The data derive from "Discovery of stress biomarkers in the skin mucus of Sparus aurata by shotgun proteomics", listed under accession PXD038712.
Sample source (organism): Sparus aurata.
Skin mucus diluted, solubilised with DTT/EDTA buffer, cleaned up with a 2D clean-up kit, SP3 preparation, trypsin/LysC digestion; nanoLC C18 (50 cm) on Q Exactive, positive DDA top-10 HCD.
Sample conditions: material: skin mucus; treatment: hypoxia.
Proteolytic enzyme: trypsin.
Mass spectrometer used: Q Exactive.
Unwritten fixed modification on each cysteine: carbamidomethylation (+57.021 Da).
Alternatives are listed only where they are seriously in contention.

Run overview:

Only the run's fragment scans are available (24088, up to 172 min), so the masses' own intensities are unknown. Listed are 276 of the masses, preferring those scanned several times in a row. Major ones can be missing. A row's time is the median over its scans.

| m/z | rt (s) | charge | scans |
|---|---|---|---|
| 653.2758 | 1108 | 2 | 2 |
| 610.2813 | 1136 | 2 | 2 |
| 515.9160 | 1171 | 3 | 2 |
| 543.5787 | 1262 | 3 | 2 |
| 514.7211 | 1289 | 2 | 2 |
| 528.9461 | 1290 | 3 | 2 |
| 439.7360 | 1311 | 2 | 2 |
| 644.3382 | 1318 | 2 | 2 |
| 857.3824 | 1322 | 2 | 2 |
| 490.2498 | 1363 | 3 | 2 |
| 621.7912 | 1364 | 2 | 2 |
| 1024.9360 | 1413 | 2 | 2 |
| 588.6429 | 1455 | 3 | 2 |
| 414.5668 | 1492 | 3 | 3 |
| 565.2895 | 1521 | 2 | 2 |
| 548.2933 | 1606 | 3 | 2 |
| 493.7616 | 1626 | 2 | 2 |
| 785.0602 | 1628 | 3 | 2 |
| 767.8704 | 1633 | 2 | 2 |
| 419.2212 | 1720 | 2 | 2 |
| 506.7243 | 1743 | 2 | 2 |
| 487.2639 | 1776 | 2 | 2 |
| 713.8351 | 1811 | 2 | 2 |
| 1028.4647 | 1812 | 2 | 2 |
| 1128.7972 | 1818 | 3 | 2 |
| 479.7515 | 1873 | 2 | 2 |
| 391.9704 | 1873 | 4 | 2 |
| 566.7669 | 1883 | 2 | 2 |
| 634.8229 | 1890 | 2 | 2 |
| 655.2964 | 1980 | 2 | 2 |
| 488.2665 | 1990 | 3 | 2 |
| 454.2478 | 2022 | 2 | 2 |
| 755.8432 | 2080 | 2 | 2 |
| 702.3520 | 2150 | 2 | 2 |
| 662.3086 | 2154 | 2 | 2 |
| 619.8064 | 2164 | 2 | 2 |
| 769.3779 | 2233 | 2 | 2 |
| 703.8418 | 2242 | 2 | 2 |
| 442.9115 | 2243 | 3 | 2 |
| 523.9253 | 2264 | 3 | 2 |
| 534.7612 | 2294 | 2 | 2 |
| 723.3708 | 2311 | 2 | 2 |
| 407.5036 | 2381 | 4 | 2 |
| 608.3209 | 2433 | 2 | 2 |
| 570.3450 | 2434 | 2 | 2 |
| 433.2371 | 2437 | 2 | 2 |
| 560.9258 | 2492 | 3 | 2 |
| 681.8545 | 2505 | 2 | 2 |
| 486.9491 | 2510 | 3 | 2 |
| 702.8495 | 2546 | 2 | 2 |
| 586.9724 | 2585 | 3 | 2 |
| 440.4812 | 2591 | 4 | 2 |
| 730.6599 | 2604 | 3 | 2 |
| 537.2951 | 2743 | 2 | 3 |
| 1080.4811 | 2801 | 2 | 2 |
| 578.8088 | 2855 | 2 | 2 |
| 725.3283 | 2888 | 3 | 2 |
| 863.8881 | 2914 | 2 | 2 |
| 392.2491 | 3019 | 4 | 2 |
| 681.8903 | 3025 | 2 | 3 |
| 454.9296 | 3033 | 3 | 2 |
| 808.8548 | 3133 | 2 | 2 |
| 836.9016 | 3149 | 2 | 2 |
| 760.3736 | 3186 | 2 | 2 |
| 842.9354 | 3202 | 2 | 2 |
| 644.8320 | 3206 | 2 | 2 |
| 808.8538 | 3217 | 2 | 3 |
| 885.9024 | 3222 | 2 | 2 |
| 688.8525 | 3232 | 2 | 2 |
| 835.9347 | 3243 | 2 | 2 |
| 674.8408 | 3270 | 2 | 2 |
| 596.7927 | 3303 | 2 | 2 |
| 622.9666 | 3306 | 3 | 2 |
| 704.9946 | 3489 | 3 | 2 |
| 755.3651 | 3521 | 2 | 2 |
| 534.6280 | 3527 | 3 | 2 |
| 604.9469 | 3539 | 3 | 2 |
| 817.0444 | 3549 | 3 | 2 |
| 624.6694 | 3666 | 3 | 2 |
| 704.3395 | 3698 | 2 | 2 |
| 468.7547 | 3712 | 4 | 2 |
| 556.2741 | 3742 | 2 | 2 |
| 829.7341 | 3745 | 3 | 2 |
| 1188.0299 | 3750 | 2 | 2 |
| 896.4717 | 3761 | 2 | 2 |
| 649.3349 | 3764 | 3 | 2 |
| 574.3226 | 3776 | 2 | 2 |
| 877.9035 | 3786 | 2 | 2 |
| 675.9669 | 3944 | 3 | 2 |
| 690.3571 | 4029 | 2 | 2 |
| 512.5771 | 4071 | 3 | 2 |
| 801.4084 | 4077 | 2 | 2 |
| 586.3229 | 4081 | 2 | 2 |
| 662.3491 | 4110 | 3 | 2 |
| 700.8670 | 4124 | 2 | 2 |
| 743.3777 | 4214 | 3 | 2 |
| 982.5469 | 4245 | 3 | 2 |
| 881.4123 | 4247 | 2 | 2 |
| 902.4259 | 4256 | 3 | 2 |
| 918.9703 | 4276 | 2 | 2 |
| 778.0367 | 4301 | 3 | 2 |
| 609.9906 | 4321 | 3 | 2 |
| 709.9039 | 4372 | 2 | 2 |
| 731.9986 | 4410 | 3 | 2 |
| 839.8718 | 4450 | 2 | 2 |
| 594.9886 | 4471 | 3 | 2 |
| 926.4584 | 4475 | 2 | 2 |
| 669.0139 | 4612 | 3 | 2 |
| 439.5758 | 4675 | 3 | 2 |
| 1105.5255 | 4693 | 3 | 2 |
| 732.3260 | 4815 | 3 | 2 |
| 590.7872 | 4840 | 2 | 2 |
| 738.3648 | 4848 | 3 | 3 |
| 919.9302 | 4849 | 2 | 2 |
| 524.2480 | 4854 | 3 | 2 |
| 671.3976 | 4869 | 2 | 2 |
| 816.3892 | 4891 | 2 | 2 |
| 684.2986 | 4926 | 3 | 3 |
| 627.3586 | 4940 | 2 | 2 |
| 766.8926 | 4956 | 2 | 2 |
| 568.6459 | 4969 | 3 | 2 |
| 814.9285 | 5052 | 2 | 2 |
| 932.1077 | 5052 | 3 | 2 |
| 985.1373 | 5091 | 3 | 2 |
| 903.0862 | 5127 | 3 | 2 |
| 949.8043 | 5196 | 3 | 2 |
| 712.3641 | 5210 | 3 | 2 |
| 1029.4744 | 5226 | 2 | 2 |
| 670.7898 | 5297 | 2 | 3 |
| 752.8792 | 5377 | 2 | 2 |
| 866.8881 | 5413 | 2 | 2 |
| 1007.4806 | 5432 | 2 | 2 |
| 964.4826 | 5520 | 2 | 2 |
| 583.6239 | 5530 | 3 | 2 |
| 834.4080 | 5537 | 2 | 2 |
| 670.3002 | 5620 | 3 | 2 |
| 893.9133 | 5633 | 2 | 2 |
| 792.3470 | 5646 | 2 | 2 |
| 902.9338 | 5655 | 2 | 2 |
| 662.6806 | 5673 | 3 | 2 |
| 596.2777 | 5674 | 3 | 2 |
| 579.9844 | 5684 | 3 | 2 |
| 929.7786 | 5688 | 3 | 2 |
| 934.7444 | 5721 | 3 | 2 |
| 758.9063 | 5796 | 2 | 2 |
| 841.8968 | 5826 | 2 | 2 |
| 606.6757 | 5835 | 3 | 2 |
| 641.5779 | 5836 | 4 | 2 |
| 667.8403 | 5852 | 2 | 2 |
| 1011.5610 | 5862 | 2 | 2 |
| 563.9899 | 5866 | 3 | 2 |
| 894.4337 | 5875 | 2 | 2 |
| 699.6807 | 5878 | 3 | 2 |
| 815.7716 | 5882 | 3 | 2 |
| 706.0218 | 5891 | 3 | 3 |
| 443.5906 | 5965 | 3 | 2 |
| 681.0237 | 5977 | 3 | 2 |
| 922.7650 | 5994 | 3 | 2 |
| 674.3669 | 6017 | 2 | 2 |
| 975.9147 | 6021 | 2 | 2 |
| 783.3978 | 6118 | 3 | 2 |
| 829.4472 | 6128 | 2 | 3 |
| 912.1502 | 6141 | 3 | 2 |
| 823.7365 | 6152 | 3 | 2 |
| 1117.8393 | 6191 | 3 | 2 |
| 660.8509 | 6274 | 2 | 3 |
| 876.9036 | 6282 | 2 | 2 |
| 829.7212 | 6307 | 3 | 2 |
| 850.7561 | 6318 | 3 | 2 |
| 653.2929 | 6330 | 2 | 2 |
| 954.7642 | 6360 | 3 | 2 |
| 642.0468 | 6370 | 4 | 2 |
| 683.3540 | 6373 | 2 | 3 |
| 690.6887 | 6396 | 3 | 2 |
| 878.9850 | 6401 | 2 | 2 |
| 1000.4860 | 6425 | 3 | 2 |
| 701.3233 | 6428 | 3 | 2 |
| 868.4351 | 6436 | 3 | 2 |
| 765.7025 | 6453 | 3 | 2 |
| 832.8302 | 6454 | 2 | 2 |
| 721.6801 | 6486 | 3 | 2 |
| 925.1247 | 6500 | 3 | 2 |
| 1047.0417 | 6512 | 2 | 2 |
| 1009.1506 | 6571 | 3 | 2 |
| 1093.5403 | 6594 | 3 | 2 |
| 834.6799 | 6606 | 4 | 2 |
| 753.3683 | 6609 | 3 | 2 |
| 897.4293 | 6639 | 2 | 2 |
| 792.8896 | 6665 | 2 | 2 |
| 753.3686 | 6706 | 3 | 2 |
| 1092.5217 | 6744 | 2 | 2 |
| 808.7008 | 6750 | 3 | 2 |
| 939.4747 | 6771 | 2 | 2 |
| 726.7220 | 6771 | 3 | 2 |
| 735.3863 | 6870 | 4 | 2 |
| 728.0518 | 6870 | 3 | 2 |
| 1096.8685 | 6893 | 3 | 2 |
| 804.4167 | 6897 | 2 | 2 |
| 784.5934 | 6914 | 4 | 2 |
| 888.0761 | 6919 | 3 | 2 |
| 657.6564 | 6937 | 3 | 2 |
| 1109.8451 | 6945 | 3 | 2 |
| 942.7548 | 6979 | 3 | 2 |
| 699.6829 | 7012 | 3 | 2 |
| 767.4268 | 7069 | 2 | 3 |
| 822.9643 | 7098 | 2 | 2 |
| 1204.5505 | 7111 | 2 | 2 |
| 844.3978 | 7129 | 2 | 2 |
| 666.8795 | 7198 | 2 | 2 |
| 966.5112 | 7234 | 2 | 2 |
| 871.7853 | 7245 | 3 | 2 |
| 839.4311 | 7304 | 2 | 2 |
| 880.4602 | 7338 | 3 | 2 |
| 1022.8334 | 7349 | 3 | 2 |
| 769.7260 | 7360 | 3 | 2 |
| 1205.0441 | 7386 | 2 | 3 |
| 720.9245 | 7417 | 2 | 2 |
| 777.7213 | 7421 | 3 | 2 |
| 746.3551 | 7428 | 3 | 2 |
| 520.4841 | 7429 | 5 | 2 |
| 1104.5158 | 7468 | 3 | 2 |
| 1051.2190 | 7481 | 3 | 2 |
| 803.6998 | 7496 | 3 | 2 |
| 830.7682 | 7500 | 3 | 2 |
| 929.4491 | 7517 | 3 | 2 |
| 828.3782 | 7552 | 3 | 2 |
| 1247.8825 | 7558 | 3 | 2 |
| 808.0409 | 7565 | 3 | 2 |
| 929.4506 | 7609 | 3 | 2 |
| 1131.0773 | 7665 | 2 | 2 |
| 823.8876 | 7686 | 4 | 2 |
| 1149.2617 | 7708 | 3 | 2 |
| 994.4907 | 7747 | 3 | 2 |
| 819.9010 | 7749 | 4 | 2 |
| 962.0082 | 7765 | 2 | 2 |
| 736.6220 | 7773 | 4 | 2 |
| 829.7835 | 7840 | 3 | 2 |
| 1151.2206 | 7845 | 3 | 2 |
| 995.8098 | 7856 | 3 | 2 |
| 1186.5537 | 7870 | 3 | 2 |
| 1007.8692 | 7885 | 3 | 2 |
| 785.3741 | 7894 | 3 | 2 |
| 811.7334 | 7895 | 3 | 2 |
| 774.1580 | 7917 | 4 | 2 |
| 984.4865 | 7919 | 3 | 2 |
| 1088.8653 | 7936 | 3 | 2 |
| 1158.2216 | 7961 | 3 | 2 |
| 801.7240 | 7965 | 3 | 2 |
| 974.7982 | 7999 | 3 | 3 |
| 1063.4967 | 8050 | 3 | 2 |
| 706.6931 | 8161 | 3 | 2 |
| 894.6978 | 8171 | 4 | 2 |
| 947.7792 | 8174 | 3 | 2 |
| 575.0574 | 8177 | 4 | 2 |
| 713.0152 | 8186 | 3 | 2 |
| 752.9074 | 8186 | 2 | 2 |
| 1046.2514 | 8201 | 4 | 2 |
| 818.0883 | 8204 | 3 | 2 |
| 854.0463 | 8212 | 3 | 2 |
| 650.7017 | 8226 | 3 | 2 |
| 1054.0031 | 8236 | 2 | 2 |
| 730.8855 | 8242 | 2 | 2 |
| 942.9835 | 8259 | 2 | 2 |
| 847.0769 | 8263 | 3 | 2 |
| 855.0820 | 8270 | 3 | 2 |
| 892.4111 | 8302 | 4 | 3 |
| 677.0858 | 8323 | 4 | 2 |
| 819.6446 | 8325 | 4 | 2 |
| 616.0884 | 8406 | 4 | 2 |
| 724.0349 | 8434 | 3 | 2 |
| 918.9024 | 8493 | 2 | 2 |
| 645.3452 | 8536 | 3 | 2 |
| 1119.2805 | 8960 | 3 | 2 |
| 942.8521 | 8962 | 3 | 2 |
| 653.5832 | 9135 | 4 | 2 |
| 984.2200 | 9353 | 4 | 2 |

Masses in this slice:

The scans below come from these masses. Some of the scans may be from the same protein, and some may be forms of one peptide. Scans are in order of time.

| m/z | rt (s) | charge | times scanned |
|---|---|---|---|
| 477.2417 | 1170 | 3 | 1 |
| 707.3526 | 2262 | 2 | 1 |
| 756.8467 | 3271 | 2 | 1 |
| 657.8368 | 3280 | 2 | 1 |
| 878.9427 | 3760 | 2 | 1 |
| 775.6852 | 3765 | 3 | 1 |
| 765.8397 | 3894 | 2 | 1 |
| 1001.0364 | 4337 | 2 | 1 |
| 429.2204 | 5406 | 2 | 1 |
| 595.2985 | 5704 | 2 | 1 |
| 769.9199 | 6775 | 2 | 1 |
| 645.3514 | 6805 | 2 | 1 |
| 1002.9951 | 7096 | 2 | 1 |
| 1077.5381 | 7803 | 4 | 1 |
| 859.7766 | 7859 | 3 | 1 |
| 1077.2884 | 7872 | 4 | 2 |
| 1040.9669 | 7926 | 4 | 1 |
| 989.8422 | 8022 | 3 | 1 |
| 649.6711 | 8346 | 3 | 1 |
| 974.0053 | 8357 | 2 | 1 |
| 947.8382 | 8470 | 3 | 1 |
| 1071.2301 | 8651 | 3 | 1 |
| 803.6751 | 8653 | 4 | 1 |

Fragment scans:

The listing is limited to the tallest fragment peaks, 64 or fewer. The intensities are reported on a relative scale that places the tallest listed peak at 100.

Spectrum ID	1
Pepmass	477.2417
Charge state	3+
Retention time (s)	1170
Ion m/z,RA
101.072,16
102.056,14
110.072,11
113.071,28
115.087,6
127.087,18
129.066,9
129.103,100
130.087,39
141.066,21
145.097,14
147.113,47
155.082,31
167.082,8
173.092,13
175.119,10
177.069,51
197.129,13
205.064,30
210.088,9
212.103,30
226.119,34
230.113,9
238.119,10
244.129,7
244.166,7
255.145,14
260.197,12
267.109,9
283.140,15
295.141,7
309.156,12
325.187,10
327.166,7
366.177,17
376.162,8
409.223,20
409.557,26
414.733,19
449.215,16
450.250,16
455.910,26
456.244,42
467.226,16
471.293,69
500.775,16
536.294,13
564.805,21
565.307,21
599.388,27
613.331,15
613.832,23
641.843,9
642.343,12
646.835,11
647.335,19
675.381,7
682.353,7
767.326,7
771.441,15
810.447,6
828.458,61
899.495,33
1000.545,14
Match: M[Oxidation]GPGATAGGDKPNLK 0.99
Peak assignments: [(129.10, "y1-H2O"), (130.09, "y1-NH3"), (141.07, "b2-CH4SO"), (147.11, "y1"), (177.07, "a2"), (205.06, "b2"), (212.10, "int GPG"), (226.12, "int PGA"), (230.11, "int GAT"), (238.12, "b3-CH4SO"), (244.13, "int ATA"), (260.20, "y2"), (283.14, "int GPGA"), (295.14, "b4-CH4SO"), (325.19, "int PNL"), (327.17, "int PGAT"), (366.18, "b5-CH4SO"), (409.22, "y13³⁺"), (409.56, "y13³⁺ iso1"), (414.73, "y8²⁺"), (450.25, "y9²⁺"), (455.91, "p-CH4SO³⁺"), (456.24, "p-CH4SO³⁺ iso1"), (467.23, "b6-CH4SO"), (471.29, "y4"), (500.78, "y10²⁺"), (536.29, "y11²⁺"), (564.81, "y12²⁺"), (565.31, "y12²⁺ iso1"), (599.39, "y5"), (613.33, "y13²⁺"), (613.83, "y13²⁺ iso1"), (641.84, "y14²⁺"), (642.34, "y14²⁺ iso1"), (771.44, "y7"), (810.45, "y8-H2O"), (828.46, "y8"), (899.50, "y9"), (1000.55, "y10")]

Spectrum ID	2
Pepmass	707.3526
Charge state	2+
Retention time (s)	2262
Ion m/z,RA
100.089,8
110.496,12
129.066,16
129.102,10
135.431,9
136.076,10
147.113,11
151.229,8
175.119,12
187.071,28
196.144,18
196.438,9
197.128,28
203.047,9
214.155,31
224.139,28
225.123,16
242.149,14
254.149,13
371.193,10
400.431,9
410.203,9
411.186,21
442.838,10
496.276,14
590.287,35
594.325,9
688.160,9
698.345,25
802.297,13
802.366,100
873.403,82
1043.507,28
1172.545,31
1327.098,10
Match: QLEGIAPDSEQAR 0.99
Peak assignments: [(175.12, "y1"), (187.07, "int EG"), (214.16, "a2"), (224.14, "b2-H2O"), (225.12, "b2-NH3"), (242.15, "b2"), (371.19, "b3"), (410.20, "b4-H2O"), (411.19, "b4-NH3"), (590.29, "y5"), (594.33, "b6-H2O"), (698.35, "p-H2O²⁺"), (802.37, "y7"), (873.40, "y8"), (1043.51, "y10"), (1172.55, "y11")]

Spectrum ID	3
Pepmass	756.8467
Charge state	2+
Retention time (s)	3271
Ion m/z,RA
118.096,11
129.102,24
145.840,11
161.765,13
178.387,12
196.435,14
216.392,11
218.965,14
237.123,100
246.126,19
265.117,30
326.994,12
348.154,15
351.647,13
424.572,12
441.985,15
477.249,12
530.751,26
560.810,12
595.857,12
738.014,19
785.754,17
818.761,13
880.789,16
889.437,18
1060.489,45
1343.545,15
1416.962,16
Match: TYTSPEEIDAQMK 0.90
Peak assignments: [(129.10, "y1-H2O"), (237.12, "a2"), (265.12, "b2"), (348.15, "b3-H2O"), (477.25, "y4"), (530.75, "y9²⁺"), (1060.49, "y9")]

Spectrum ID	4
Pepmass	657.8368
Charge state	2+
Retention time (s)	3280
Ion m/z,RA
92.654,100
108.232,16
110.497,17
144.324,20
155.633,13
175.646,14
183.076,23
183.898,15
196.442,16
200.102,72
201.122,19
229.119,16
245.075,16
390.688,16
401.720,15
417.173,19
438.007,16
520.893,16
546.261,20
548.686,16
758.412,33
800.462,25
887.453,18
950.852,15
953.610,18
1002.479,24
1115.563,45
Match: AQIDEVLQNER 0.99
Peak assignments: [(183.08, "b2-NH3"), (200.10, "b2"), (546.26, "y4"), (758.41, "y6"), (887.45, "y7"), (1002.48, "y8"), (1115.56, "y9")]

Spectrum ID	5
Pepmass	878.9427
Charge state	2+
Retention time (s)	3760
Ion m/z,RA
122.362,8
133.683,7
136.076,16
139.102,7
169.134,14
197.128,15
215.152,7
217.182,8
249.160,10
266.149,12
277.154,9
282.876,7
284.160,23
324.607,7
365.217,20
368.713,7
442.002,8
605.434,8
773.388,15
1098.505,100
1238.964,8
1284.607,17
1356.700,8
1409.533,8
Match: IYPVSVPYSNSQSTSK 0.60
Peak assignments: [(136.08, "immonium Y"), (169.13, "int PV-CO"), (197.13, "int PV"), (249.16, "a2"), (266.15, "int PVS-H2O"), (277.15, "b2"), (284.16, "int PVS"), (1098.51, "y10"), (1284.61, "y12")]

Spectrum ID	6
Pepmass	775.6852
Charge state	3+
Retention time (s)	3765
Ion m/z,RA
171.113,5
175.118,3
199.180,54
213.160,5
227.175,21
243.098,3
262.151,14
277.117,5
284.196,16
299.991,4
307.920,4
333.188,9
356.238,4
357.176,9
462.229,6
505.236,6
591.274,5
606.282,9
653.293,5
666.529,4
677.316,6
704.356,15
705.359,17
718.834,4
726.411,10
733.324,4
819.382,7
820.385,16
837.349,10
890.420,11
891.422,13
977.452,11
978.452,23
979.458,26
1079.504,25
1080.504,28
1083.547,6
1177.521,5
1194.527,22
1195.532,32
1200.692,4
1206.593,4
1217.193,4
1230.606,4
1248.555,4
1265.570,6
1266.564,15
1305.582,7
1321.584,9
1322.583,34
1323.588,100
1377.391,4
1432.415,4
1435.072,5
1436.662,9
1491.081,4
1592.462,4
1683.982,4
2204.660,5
Match: VREILDENGGFEECATAGDSR 0.90
Peak assignments: [(175.12, "y1"), (262.15, "y2"), (505.24, "y5"), (606.28, "y6"), (677.32, "y7"), (726.41, "b6"), (837.35, "y8"), (1083.55, "b10"), (1230.61, "b11")]
Likely also present: ILGADTSADLEETGR (2+, m/z 774.38): b2 227.18, b3 284.20, y3 333.19, y4 462.23, y5 591.27, y6 704.36, y7 819.38, y8 890.42, y9 977.45, y13 1321.58

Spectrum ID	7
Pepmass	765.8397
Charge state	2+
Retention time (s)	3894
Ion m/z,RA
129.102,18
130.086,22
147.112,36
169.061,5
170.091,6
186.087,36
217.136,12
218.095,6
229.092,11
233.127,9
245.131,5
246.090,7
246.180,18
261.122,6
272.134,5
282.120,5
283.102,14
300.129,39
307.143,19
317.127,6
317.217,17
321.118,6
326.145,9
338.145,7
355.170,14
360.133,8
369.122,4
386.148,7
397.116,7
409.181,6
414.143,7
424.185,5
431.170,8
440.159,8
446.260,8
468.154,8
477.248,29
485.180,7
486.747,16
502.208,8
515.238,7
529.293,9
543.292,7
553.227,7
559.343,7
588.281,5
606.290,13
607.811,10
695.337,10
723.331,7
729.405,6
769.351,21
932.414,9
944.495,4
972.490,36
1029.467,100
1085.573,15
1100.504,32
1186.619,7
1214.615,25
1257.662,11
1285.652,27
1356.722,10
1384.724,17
Match: ANNMAPYYEGLCK 0.99
Peak assignments: [(129.10, "y1-H2O"), (130.09, "y1-NH3"), (147.11, "y1"), (169.06, "b2-NH3"), (186.09, "b2"), (218.10, "int NM-CO"), (229.09, "int NN"), (233.13, "int PY-CO"), (246.09, "int NM"), (261.12, "int PY"), (272.13, "a3"), (282.12, "b3-H2O"), (283.10, "b3-NH3"), (300.13, "b3"), (307.14, "y2"), (317.13, "int NMA"), (360.13, "int NNM"), (414.14, "b4-NH3"), (424.19, "int PYY"), (431.17, "b4"), (477.25, "y4"), (485.18, "b5-NH3"), (502.21, "b5"), (515.24, "y8²⁺"), (553.23, "int PYYE"), (588.28, "y5-H2O"), (606.29, "y5"), (723.33, "int PYYEGL"), (769.35, "y6"), (932.41, "y7"), (1029.47, "y8"), (1100.50, "y9")]

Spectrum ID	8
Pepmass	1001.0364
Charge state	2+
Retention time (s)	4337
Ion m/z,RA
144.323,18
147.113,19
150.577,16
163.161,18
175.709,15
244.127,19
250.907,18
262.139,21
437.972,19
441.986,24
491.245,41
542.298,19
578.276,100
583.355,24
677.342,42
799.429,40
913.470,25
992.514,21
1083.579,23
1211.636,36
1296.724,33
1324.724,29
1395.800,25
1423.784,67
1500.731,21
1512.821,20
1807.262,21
Match: IAEIRTDNLGQIVSTQDK 0.99
Peak assignments: [(147.11, "y1"), (244.13, "y2-H2O"), (262.14, "y2"), (491.25, "y4"), (542.30, "b10²⁺"), (578.28, "y5"), (583.36, "b5"), (677.34, "y6"), (799.43, "b7"), (913.47, "b8"), (992.51, "p-NH3²⁺"), (1083.58, "b10"), (1211.64, "b11"), (1296.72, "a12"), (1324.72, "b12"), (1395.80, "a13"), (1423.78, "b13")]

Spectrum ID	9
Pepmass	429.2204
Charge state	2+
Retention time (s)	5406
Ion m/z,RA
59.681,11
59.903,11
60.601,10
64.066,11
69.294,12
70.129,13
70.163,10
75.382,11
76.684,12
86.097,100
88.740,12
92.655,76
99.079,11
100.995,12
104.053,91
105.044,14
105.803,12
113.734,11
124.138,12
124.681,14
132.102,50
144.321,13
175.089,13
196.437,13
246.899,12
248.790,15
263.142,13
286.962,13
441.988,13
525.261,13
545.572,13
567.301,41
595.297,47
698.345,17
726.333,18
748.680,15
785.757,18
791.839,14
Match: RAHTEMI 0.65
Peak assignments: [(86.10, "immonium L/I"), (104.05, "immonium M"), (132.10, "y1"), (263.14, "y2"), (567.30, "a5"), (595.30, "b5"), (698.35, "a6"), (726.33, "b6")]

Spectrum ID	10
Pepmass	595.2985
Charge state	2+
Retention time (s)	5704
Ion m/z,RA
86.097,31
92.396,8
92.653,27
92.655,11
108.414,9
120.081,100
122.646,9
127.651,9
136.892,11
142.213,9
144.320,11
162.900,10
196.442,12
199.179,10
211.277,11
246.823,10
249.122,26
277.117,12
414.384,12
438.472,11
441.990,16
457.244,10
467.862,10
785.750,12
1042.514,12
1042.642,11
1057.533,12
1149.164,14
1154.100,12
Match: FENLTQYFK 0.90
Peak assignments: [(86.10, "immonium L/I"), (120.08, "immonium F"), (249.12, "a2"), (277.12, "b2"), (457.24, "y3"), (1042.51, "y8")]

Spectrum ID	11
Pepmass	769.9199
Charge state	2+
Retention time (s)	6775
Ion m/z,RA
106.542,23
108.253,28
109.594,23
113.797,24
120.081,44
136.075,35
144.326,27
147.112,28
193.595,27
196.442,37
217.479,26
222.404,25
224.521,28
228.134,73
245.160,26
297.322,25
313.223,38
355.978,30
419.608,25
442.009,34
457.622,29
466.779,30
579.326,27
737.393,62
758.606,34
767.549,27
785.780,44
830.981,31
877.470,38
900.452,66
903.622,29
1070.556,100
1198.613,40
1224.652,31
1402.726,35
Match: LGGLQGLYSAYIQR 0.90
Peak assignments: [(136.08, "immonium Y"), (228.13, "b3"), (579.33, "y4"), (737.39, "y6"), (900.45, "y7"), (1070.56, "y9"), (1198.61, "y10")]

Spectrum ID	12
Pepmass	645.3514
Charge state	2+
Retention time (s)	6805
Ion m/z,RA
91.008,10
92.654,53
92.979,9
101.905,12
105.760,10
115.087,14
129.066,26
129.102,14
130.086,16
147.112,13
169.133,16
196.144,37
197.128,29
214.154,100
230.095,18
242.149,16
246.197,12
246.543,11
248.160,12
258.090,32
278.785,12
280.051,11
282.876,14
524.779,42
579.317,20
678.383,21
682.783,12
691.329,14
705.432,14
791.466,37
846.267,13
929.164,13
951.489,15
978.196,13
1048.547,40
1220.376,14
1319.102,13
Match: QIPCIVSMLTK 0.99
Peak assignments: [(129.10, "y1-H2O"), (130.09, "y1-NH3"), (147.11, "y1"), (214.15, "a2"), (230.10, "int PC-CO"), (242.15, "b2"), (248.16, "y2"), (258.09, "int PC"), (524.78, "y9²⁺"), (579.32, "y5"), (678.38, "y6"), (791.47, "y7"), (951.49, "y8"), (1048.55, "y9")]

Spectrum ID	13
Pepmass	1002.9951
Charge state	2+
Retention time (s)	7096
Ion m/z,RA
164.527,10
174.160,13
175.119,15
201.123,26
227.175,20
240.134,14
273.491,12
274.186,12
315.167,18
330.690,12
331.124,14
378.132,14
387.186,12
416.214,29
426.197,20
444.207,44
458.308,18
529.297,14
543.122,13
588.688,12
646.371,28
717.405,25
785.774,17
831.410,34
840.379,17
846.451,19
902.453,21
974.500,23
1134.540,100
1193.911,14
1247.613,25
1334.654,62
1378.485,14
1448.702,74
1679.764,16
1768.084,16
Match: ISGADINSICQEAGMLAVR 0.99
Peak assignments: [(175.12, "y1"), (201.12, "b2"), (240.13, "b3-H2O"), (274.19, "y2"), (315.17, "int INS"), (331.12, "int SGAD"), (416.21, "a5"), (426.20, "b5-H2O"), (444.21, "b5"), (458.31, "y4"), (646.37, "y6"), (717.41, "y7"), (846.45, "y8"), (974.50, "y9"), (1134.54, "y10"), (1247.61, "y11"), (1334.65, "y12"), (1448.70, "y13")]

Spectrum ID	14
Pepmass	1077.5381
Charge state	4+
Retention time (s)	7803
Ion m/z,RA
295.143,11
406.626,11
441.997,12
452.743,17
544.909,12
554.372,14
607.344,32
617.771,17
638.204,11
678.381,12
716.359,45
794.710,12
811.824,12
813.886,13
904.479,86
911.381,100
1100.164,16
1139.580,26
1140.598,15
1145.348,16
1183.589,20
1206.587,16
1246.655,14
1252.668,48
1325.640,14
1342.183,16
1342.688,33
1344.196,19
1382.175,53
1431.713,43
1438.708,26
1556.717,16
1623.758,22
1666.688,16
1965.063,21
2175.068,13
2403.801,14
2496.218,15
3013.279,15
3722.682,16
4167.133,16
Match: unassigned

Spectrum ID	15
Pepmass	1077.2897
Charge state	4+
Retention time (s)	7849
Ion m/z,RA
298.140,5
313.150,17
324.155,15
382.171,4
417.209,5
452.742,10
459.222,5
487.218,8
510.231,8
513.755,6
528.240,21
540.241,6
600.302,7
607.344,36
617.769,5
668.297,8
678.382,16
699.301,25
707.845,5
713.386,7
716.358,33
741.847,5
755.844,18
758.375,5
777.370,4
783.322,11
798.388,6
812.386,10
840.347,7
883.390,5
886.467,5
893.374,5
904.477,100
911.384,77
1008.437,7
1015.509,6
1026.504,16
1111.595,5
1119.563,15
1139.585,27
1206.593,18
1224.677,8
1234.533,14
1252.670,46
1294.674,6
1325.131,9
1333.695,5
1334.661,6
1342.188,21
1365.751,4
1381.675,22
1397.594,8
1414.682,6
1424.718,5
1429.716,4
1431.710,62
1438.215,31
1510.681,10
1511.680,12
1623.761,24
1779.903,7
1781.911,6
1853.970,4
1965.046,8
Match: TETAHQDGAPPEYLLPGSSERPLMALLPQSSQPEAPSYLK 0.90
Peak assignments: [(298.14, "int PEA"), (313.15, "int PQS"), (324.16, "int PPE"), (452.74, "y8²⁺"), (487.22, "int PPEY"), (528.24, "int PQSSQ"), (540.24, "b5"), (600.30, "int PPEYL"), (607.34, "y5"), (617.77, "b12²⁺"), (668.30, "b6"), (678.38, "y6"), (699.30, "b13²⁺"), (707.85, "y13-NH3²⁺"), (713.39, "int PPEYLL"), (716.36, "y13²⁺"), (755.84, "b14²⁺"), (783.32, "b7"), (812.39, "b15²⁺"), (840.35, "b8"), (883.39, "a9"), (886.47, "y8-H2O"), (893.37, "b9-H2O"), (904.48, "y8"), (911.38, "b9"), (1008.44, "b10"), (1015.51, "y9-NH3"), (1119.56, "y10"), (1206.59, "y11"), (1234.53, "b12"), (1325.13, "b25²⁺"), (1334.66, "y12"), (1342.19, "y25²⁺"), (1381.68, "b26²⁺"), (1397.59, "b13"), (1414.68, "y13-NH3"), (1431.71, "y13"), (1438.22, "b27²⁺"), (1510.68, "b14"), (1511.68, "b14 iso1"), (1623.76, "b15")]

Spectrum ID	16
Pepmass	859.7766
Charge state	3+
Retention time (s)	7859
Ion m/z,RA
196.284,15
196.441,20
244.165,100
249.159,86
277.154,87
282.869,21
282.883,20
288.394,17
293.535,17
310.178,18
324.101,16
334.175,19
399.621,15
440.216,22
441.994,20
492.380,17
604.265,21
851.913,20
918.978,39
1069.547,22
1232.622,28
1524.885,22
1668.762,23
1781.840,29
Match: IYYLGMPYASRENALLYSDIPK 0.60
Peak assignments: [(244.17, "y2"), (249.16, "a2"), (277.15, "b2"), (334.18, "int YLG"), (440.22, "b3"), (918.98, "y16²⁺"), (1069.55, "y19²⁺"), (1232.62, "y21²⁺")]

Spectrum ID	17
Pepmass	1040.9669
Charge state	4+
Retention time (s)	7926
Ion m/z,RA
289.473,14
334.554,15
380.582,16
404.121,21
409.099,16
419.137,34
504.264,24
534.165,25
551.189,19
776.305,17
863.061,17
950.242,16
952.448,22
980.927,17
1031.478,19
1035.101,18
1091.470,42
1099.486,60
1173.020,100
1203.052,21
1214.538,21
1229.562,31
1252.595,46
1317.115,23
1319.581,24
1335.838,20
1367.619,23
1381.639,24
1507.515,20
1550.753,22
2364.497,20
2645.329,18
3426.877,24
Match: IHTVEAWDGKDGQLPEEEDYDLSDVDLDDDLEKDEL 0.60
Peak assignments: [(504.26, "y4"), (952.45, "b8"), (1091.47, "y9"), (1214.54, "b21²⁺"), (1252.60, "b11"), (1319.58, "y11"), (1550.75, "b14")]

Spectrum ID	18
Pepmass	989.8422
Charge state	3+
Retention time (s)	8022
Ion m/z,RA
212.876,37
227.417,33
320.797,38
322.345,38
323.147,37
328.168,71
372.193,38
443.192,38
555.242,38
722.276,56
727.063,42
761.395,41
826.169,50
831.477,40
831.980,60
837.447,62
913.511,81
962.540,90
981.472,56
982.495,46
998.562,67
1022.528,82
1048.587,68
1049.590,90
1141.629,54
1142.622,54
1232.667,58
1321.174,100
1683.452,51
Match: MPVDQDWTAVYPAATPFRPGSVPLPVR 0.60
Peak assignments: [(328.17, "b3"), (443.19, "b4"), (555.24, "int PVDQD"), (831.48, "y16²⁺"), (831.98, "y16²⁺ iso1"), (962.54, "y18²⁺"), (1048.59, "y20²⁺"), (1141.63, "y21²⁺")]

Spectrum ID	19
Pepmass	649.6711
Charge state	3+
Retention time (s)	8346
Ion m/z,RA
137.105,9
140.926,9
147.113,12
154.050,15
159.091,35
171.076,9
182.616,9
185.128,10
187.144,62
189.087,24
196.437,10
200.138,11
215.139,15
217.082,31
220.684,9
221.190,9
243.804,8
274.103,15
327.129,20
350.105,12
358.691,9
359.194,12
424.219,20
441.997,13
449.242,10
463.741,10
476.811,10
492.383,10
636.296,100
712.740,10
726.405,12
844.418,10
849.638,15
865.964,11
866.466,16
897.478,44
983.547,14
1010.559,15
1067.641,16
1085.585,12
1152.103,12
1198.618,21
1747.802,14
Match: SEGLLRELWNIPDNYK 0.90
Peak assignments: [(147.11, "y1"), (159.09, "immonium W"), (189.09, "a2"), (217.08, "b2"), (274.10, "b3"), (327.13, "int PDN"), (424.22, "y3"), (636.30, "y5"), (865.96, "y14²⁺"), (866.47, "y14²⁺ iso1"), (1198.62, "b10")]

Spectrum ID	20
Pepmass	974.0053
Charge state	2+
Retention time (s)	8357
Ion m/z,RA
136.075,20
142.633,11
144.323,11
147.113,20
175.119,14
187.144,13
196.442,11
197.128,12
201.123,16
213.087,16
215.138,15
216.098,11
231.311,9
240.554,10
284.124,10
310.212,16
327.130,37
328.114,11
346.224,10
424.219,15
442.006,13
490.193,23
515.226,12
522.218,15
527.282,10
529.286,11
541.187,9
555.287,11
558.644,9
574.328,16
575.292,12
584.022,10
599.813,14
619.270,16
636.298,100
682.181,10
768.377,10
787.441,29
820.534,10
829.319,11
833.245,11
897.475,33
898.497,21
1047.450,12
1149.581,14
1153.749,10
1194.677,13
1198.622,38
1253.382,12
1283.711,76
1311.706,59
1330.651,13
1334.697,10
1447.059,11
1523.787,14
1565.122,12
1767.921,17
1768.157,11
Same neutral mass as scan 19, in a different charge state and at about the same time. Shared peaks include scan 19's b10, y1, y3 and y5.
Match: SEGLLRELWNIPDNYK 0.90
Peak assignments: [(136.08, "immonium Y"), (147.11, "y1"), (327.13, "int PDN"), (424.22, "y3"), (490.19, "int PDNY"), (522.22, "y4-NH3"), (599.81, "b10²⁺"), (619.27, "y5-NH3"), (636.30, "y5"), (898.50, "b8"), (1198.62, "b10"), (1283.71, "a11"), (1311.71, "b11"), (1523.79, "b13")]

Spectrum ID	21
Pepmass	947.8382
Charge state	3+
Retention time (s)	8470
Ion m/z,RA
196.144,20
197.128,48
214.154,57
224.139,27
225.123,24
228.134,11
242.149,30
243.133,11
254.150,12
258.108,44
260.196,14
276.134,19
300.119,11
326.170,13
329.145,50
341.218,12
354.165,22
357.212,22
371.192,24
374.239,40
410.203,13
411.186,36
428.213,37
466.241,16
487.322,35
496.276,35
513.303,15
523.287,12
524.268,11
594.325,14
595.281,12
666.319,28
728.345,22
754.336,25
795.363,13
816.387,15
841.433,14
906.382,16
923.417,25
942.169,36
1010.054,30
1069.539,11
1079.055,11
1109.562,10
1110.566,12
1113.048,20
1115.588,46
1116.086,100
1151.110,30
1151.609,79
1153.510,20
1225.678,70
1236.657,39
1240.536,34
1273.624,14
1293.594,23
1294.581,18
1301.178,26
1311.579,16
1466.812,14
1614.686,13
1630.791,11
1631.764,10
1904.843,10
Match: QLEGIAPDSEQARFLQSELEIINLK 0.90
Peak assignments: [(214.15, "a2"), (224.14, "b2-H2O"), (225.12, "b2-NH3"), (242.15, "b2"), (260.20, "y2"), (300.12, "int PDS"), (329.15, "int EQA"), (341.22, "int IIN"), (354.17, "b3-NH3"), (357.21, "y3-NH3"), (371.19, "b3"), (374.24, "y3"), (410.20, "b4-H2O"), (411.19, "b4-NH3"), (428.21, "b4"), (487.32, "y4"), (523.29, "b5-H2O"), (524.27, "b5-NH3"), (594.33, "b6-H2O"), (1115.59, "y19²⁺"), (1116.09, "y19²⁺ iso1"), (1151.11, "y20²⁺"), (1151.61, "y20²⁺ iso1")]
Likely also present: FQPGETLTEILDSTASTEQEAEYQR (3+, m/z 948.45): b2 276.13, y3 466.24, y4 595.28, y5 666.32, y6 795.36, y7 923.42, y9 1153.51, y10 1240.54, y11 1311.58, y14 1614.69

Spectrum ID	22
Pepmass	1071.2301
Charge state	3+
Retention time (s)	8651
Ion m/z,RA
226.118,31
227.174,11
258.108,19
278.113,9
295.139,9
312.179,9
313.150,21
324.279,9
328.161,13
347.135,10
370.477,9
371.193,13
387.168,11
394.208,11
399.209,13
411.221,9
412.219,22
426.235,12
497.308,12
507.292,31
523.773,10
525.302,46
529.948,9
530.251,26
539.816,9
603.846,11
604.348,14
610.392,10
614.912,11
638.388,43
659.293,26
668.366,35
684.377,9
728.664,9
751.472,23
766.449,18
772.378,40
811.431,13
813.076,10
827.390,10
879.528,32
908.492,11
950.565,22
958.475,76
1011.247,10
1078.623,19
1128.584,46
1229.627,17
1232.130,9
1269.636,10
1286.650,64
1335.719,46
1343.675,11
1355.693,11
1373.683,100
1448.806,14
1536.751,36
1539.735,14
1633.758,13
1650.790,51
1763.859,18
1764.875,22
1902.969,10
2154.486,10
Match: IPQSVLLQAQQELLNYSGTGISVLEMSHR 0.95
Peak assignments: [(226.12, "int PQ"), (227.17, "int LL"), (258.11, "int QE"), (278.11, "int NY"), (295.14, "int PQS-H2O"), (312.18, "y2"), (313.15, "int PQS"), (328.16, "int QAQ"), (371.19, "int QEL"), (399.21, "y3"), (412.22, "int PQSV"), (426.24, "b4"), (497.31, "a5"), (507.29, "b5-H2O"), (525.30, "b5"), (530.25, "y4"), (610.39, "a6"), (638.39, "b6"), (659.29, "y5"), (751.47, "b7"), (772.38, "y6"), (879.53, "b8"), (950.57, "b9"), (958.48, "y8"), (1078.62, "b10"), (1128.58, "y10"), (1229.63, "y11"), (1269.64, "y12-NH3"), (1286.65, "y12"), (1335.72, "b12"), (1373.68, "y13"), (1448.81, "b13"), (1536.75, "y14"), (1633.76, "y15-NH3"), (1650.79, "y15"), (1763.86, "y16"), (1764.88, "y16 iso1")]

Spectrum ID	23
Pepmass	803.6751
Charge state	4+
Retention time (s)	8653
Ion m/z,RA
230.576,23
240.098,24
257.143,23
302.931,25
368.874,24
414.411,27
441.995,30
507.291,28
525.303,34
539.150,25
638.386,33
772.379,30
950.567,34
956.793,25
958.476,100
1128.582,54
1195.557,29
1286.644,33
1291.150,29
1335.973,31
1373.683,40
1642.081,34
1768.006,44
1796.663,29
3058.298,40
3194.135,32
Same neutral mass as scan 22, in a different charge state and at about the same time. Recurring here: that scan's b5, b6, b9, y6, y8, y10, y12 and y13.
Match: IPQSVLLQAQQELLNYSGTGISVLEMSHR 0.90
Peak assignments: [(507.29, "b5-H2O"), (525.30, "b5"), (638.39, "b6"), (772.38, "y6"), (950.57, "b9"), (958.48, "y8"), (1128.58, "y10"), (1286.64, "y12"), (1373.68, "y13")]

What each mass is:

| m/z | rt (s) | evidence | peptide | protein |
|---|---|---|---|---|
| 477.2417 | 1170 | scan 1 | M[Oxidation]GPGATAGGDKPNLK | rab1ba |
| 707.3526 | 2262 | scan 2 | QLEGIAPDSEQAR | DSP |
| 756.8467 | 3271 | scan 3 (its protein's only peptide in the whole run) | TYTSPEEIDAQMK | PDAP1 (rests on one peptide) |
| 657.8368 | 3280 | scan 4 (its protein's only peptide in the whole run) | AQIDEVLQNER | CCDC124 (rests on one peptide) |
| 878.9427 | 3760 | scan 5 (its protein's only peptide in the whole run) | IYPVSVPYSNSQSTSK (uncertain) | TAB1, if the peptide is right (rests on one peptide) |
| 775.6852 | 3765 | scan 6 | VREILDENGGFEECATAGDSR | si:ch211-166a6.5 |
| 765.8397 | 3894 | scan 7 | ANNMAPYYEGLCK | PSMD6 |
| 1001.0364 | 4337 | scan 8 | IAEIRTDNLGQIVSTQDK | DPP9 |
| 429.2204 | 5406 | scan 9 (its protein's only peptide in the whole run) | RAHTEMI (uncertain) | Formin-like protein 13 (A0A671U026), if the peptide is right (rests on one peptide) |
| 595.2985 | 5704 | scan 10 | FENLTQYFK | CASP3 |
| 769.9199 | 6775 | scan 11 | LGGLQGLYSAYIQR | DSP |
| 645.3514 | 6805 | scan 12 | QIPCIVSMLTK | CASP3 |
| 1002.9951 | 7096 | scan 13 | ISGADINSICQEAGMLAVR | PSMC4 |
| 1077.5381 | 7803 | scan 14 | not assigned | - |
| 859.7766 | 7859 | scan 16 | IYYLGMPYASRENALLYSDIPK (uncertain) | DPP9, if the peptide is right |
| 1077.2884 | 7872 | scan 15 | TETAHQDGAPPEYLLPGSSERPLMALLPQSSQPEAPSYLK | si:ch211-166a6.5 |
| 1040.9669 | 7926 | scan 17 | IHTVEAWDGKDGQLPEEEDYDLSDVDLDDDLEKDEL (uncertain) | PDIA6, if the peptide is right |
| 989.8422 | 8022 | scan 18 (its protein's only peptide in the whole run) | MPVDQDWTAVYPAATPFRPGSVPLPVR (uncertain) | MRPS35, if the peptide is right (rests on one peptide) |
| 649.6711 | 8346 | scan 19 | SEGLLRELWNIPDNYK | PSAT1 |
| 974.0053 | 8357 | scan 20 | SEGLLRELWNIPDNYK | PSAT1 |
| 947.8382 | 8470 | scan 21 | QLEGIAPDSEQARFLQSELEIINLK | DSP |
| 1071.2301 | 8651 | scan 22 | IPQSVLLQAQQELLNYSGTGISVLEMSHR | PSAT1 |
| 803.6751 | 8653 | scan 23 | IPQSVLLQAQQELLNYSGTGISVLEMSHR | PSAT1 |

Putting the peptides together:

- Scans 2, 11 and 21: 3 peptides of Desmoplakin (DSP, A0A671Y523). These scans cover residues 736-774 of its 2715 residues.
- Scans 6 and 15: 2 peptides of Clustered mitochondria protein homolog (si:ch211-166a6.5, A0A671VX12). These scans cover residues 175-214 and 646-666 of its 1405 residues.
- Scans 10 and 12: 2 peptides of Caspase-3 (CASP3, A0A671VEE6). These scans cover residues 151-159 and 274-284 of its 290 residues.
- Scans 19, 20, 22 and 23: 2 peptides of Phosphoserine aminotransferase (PSAT1, A0A671XPG8). These scans cover residues 16-44 and 55-70 of its 368 residues.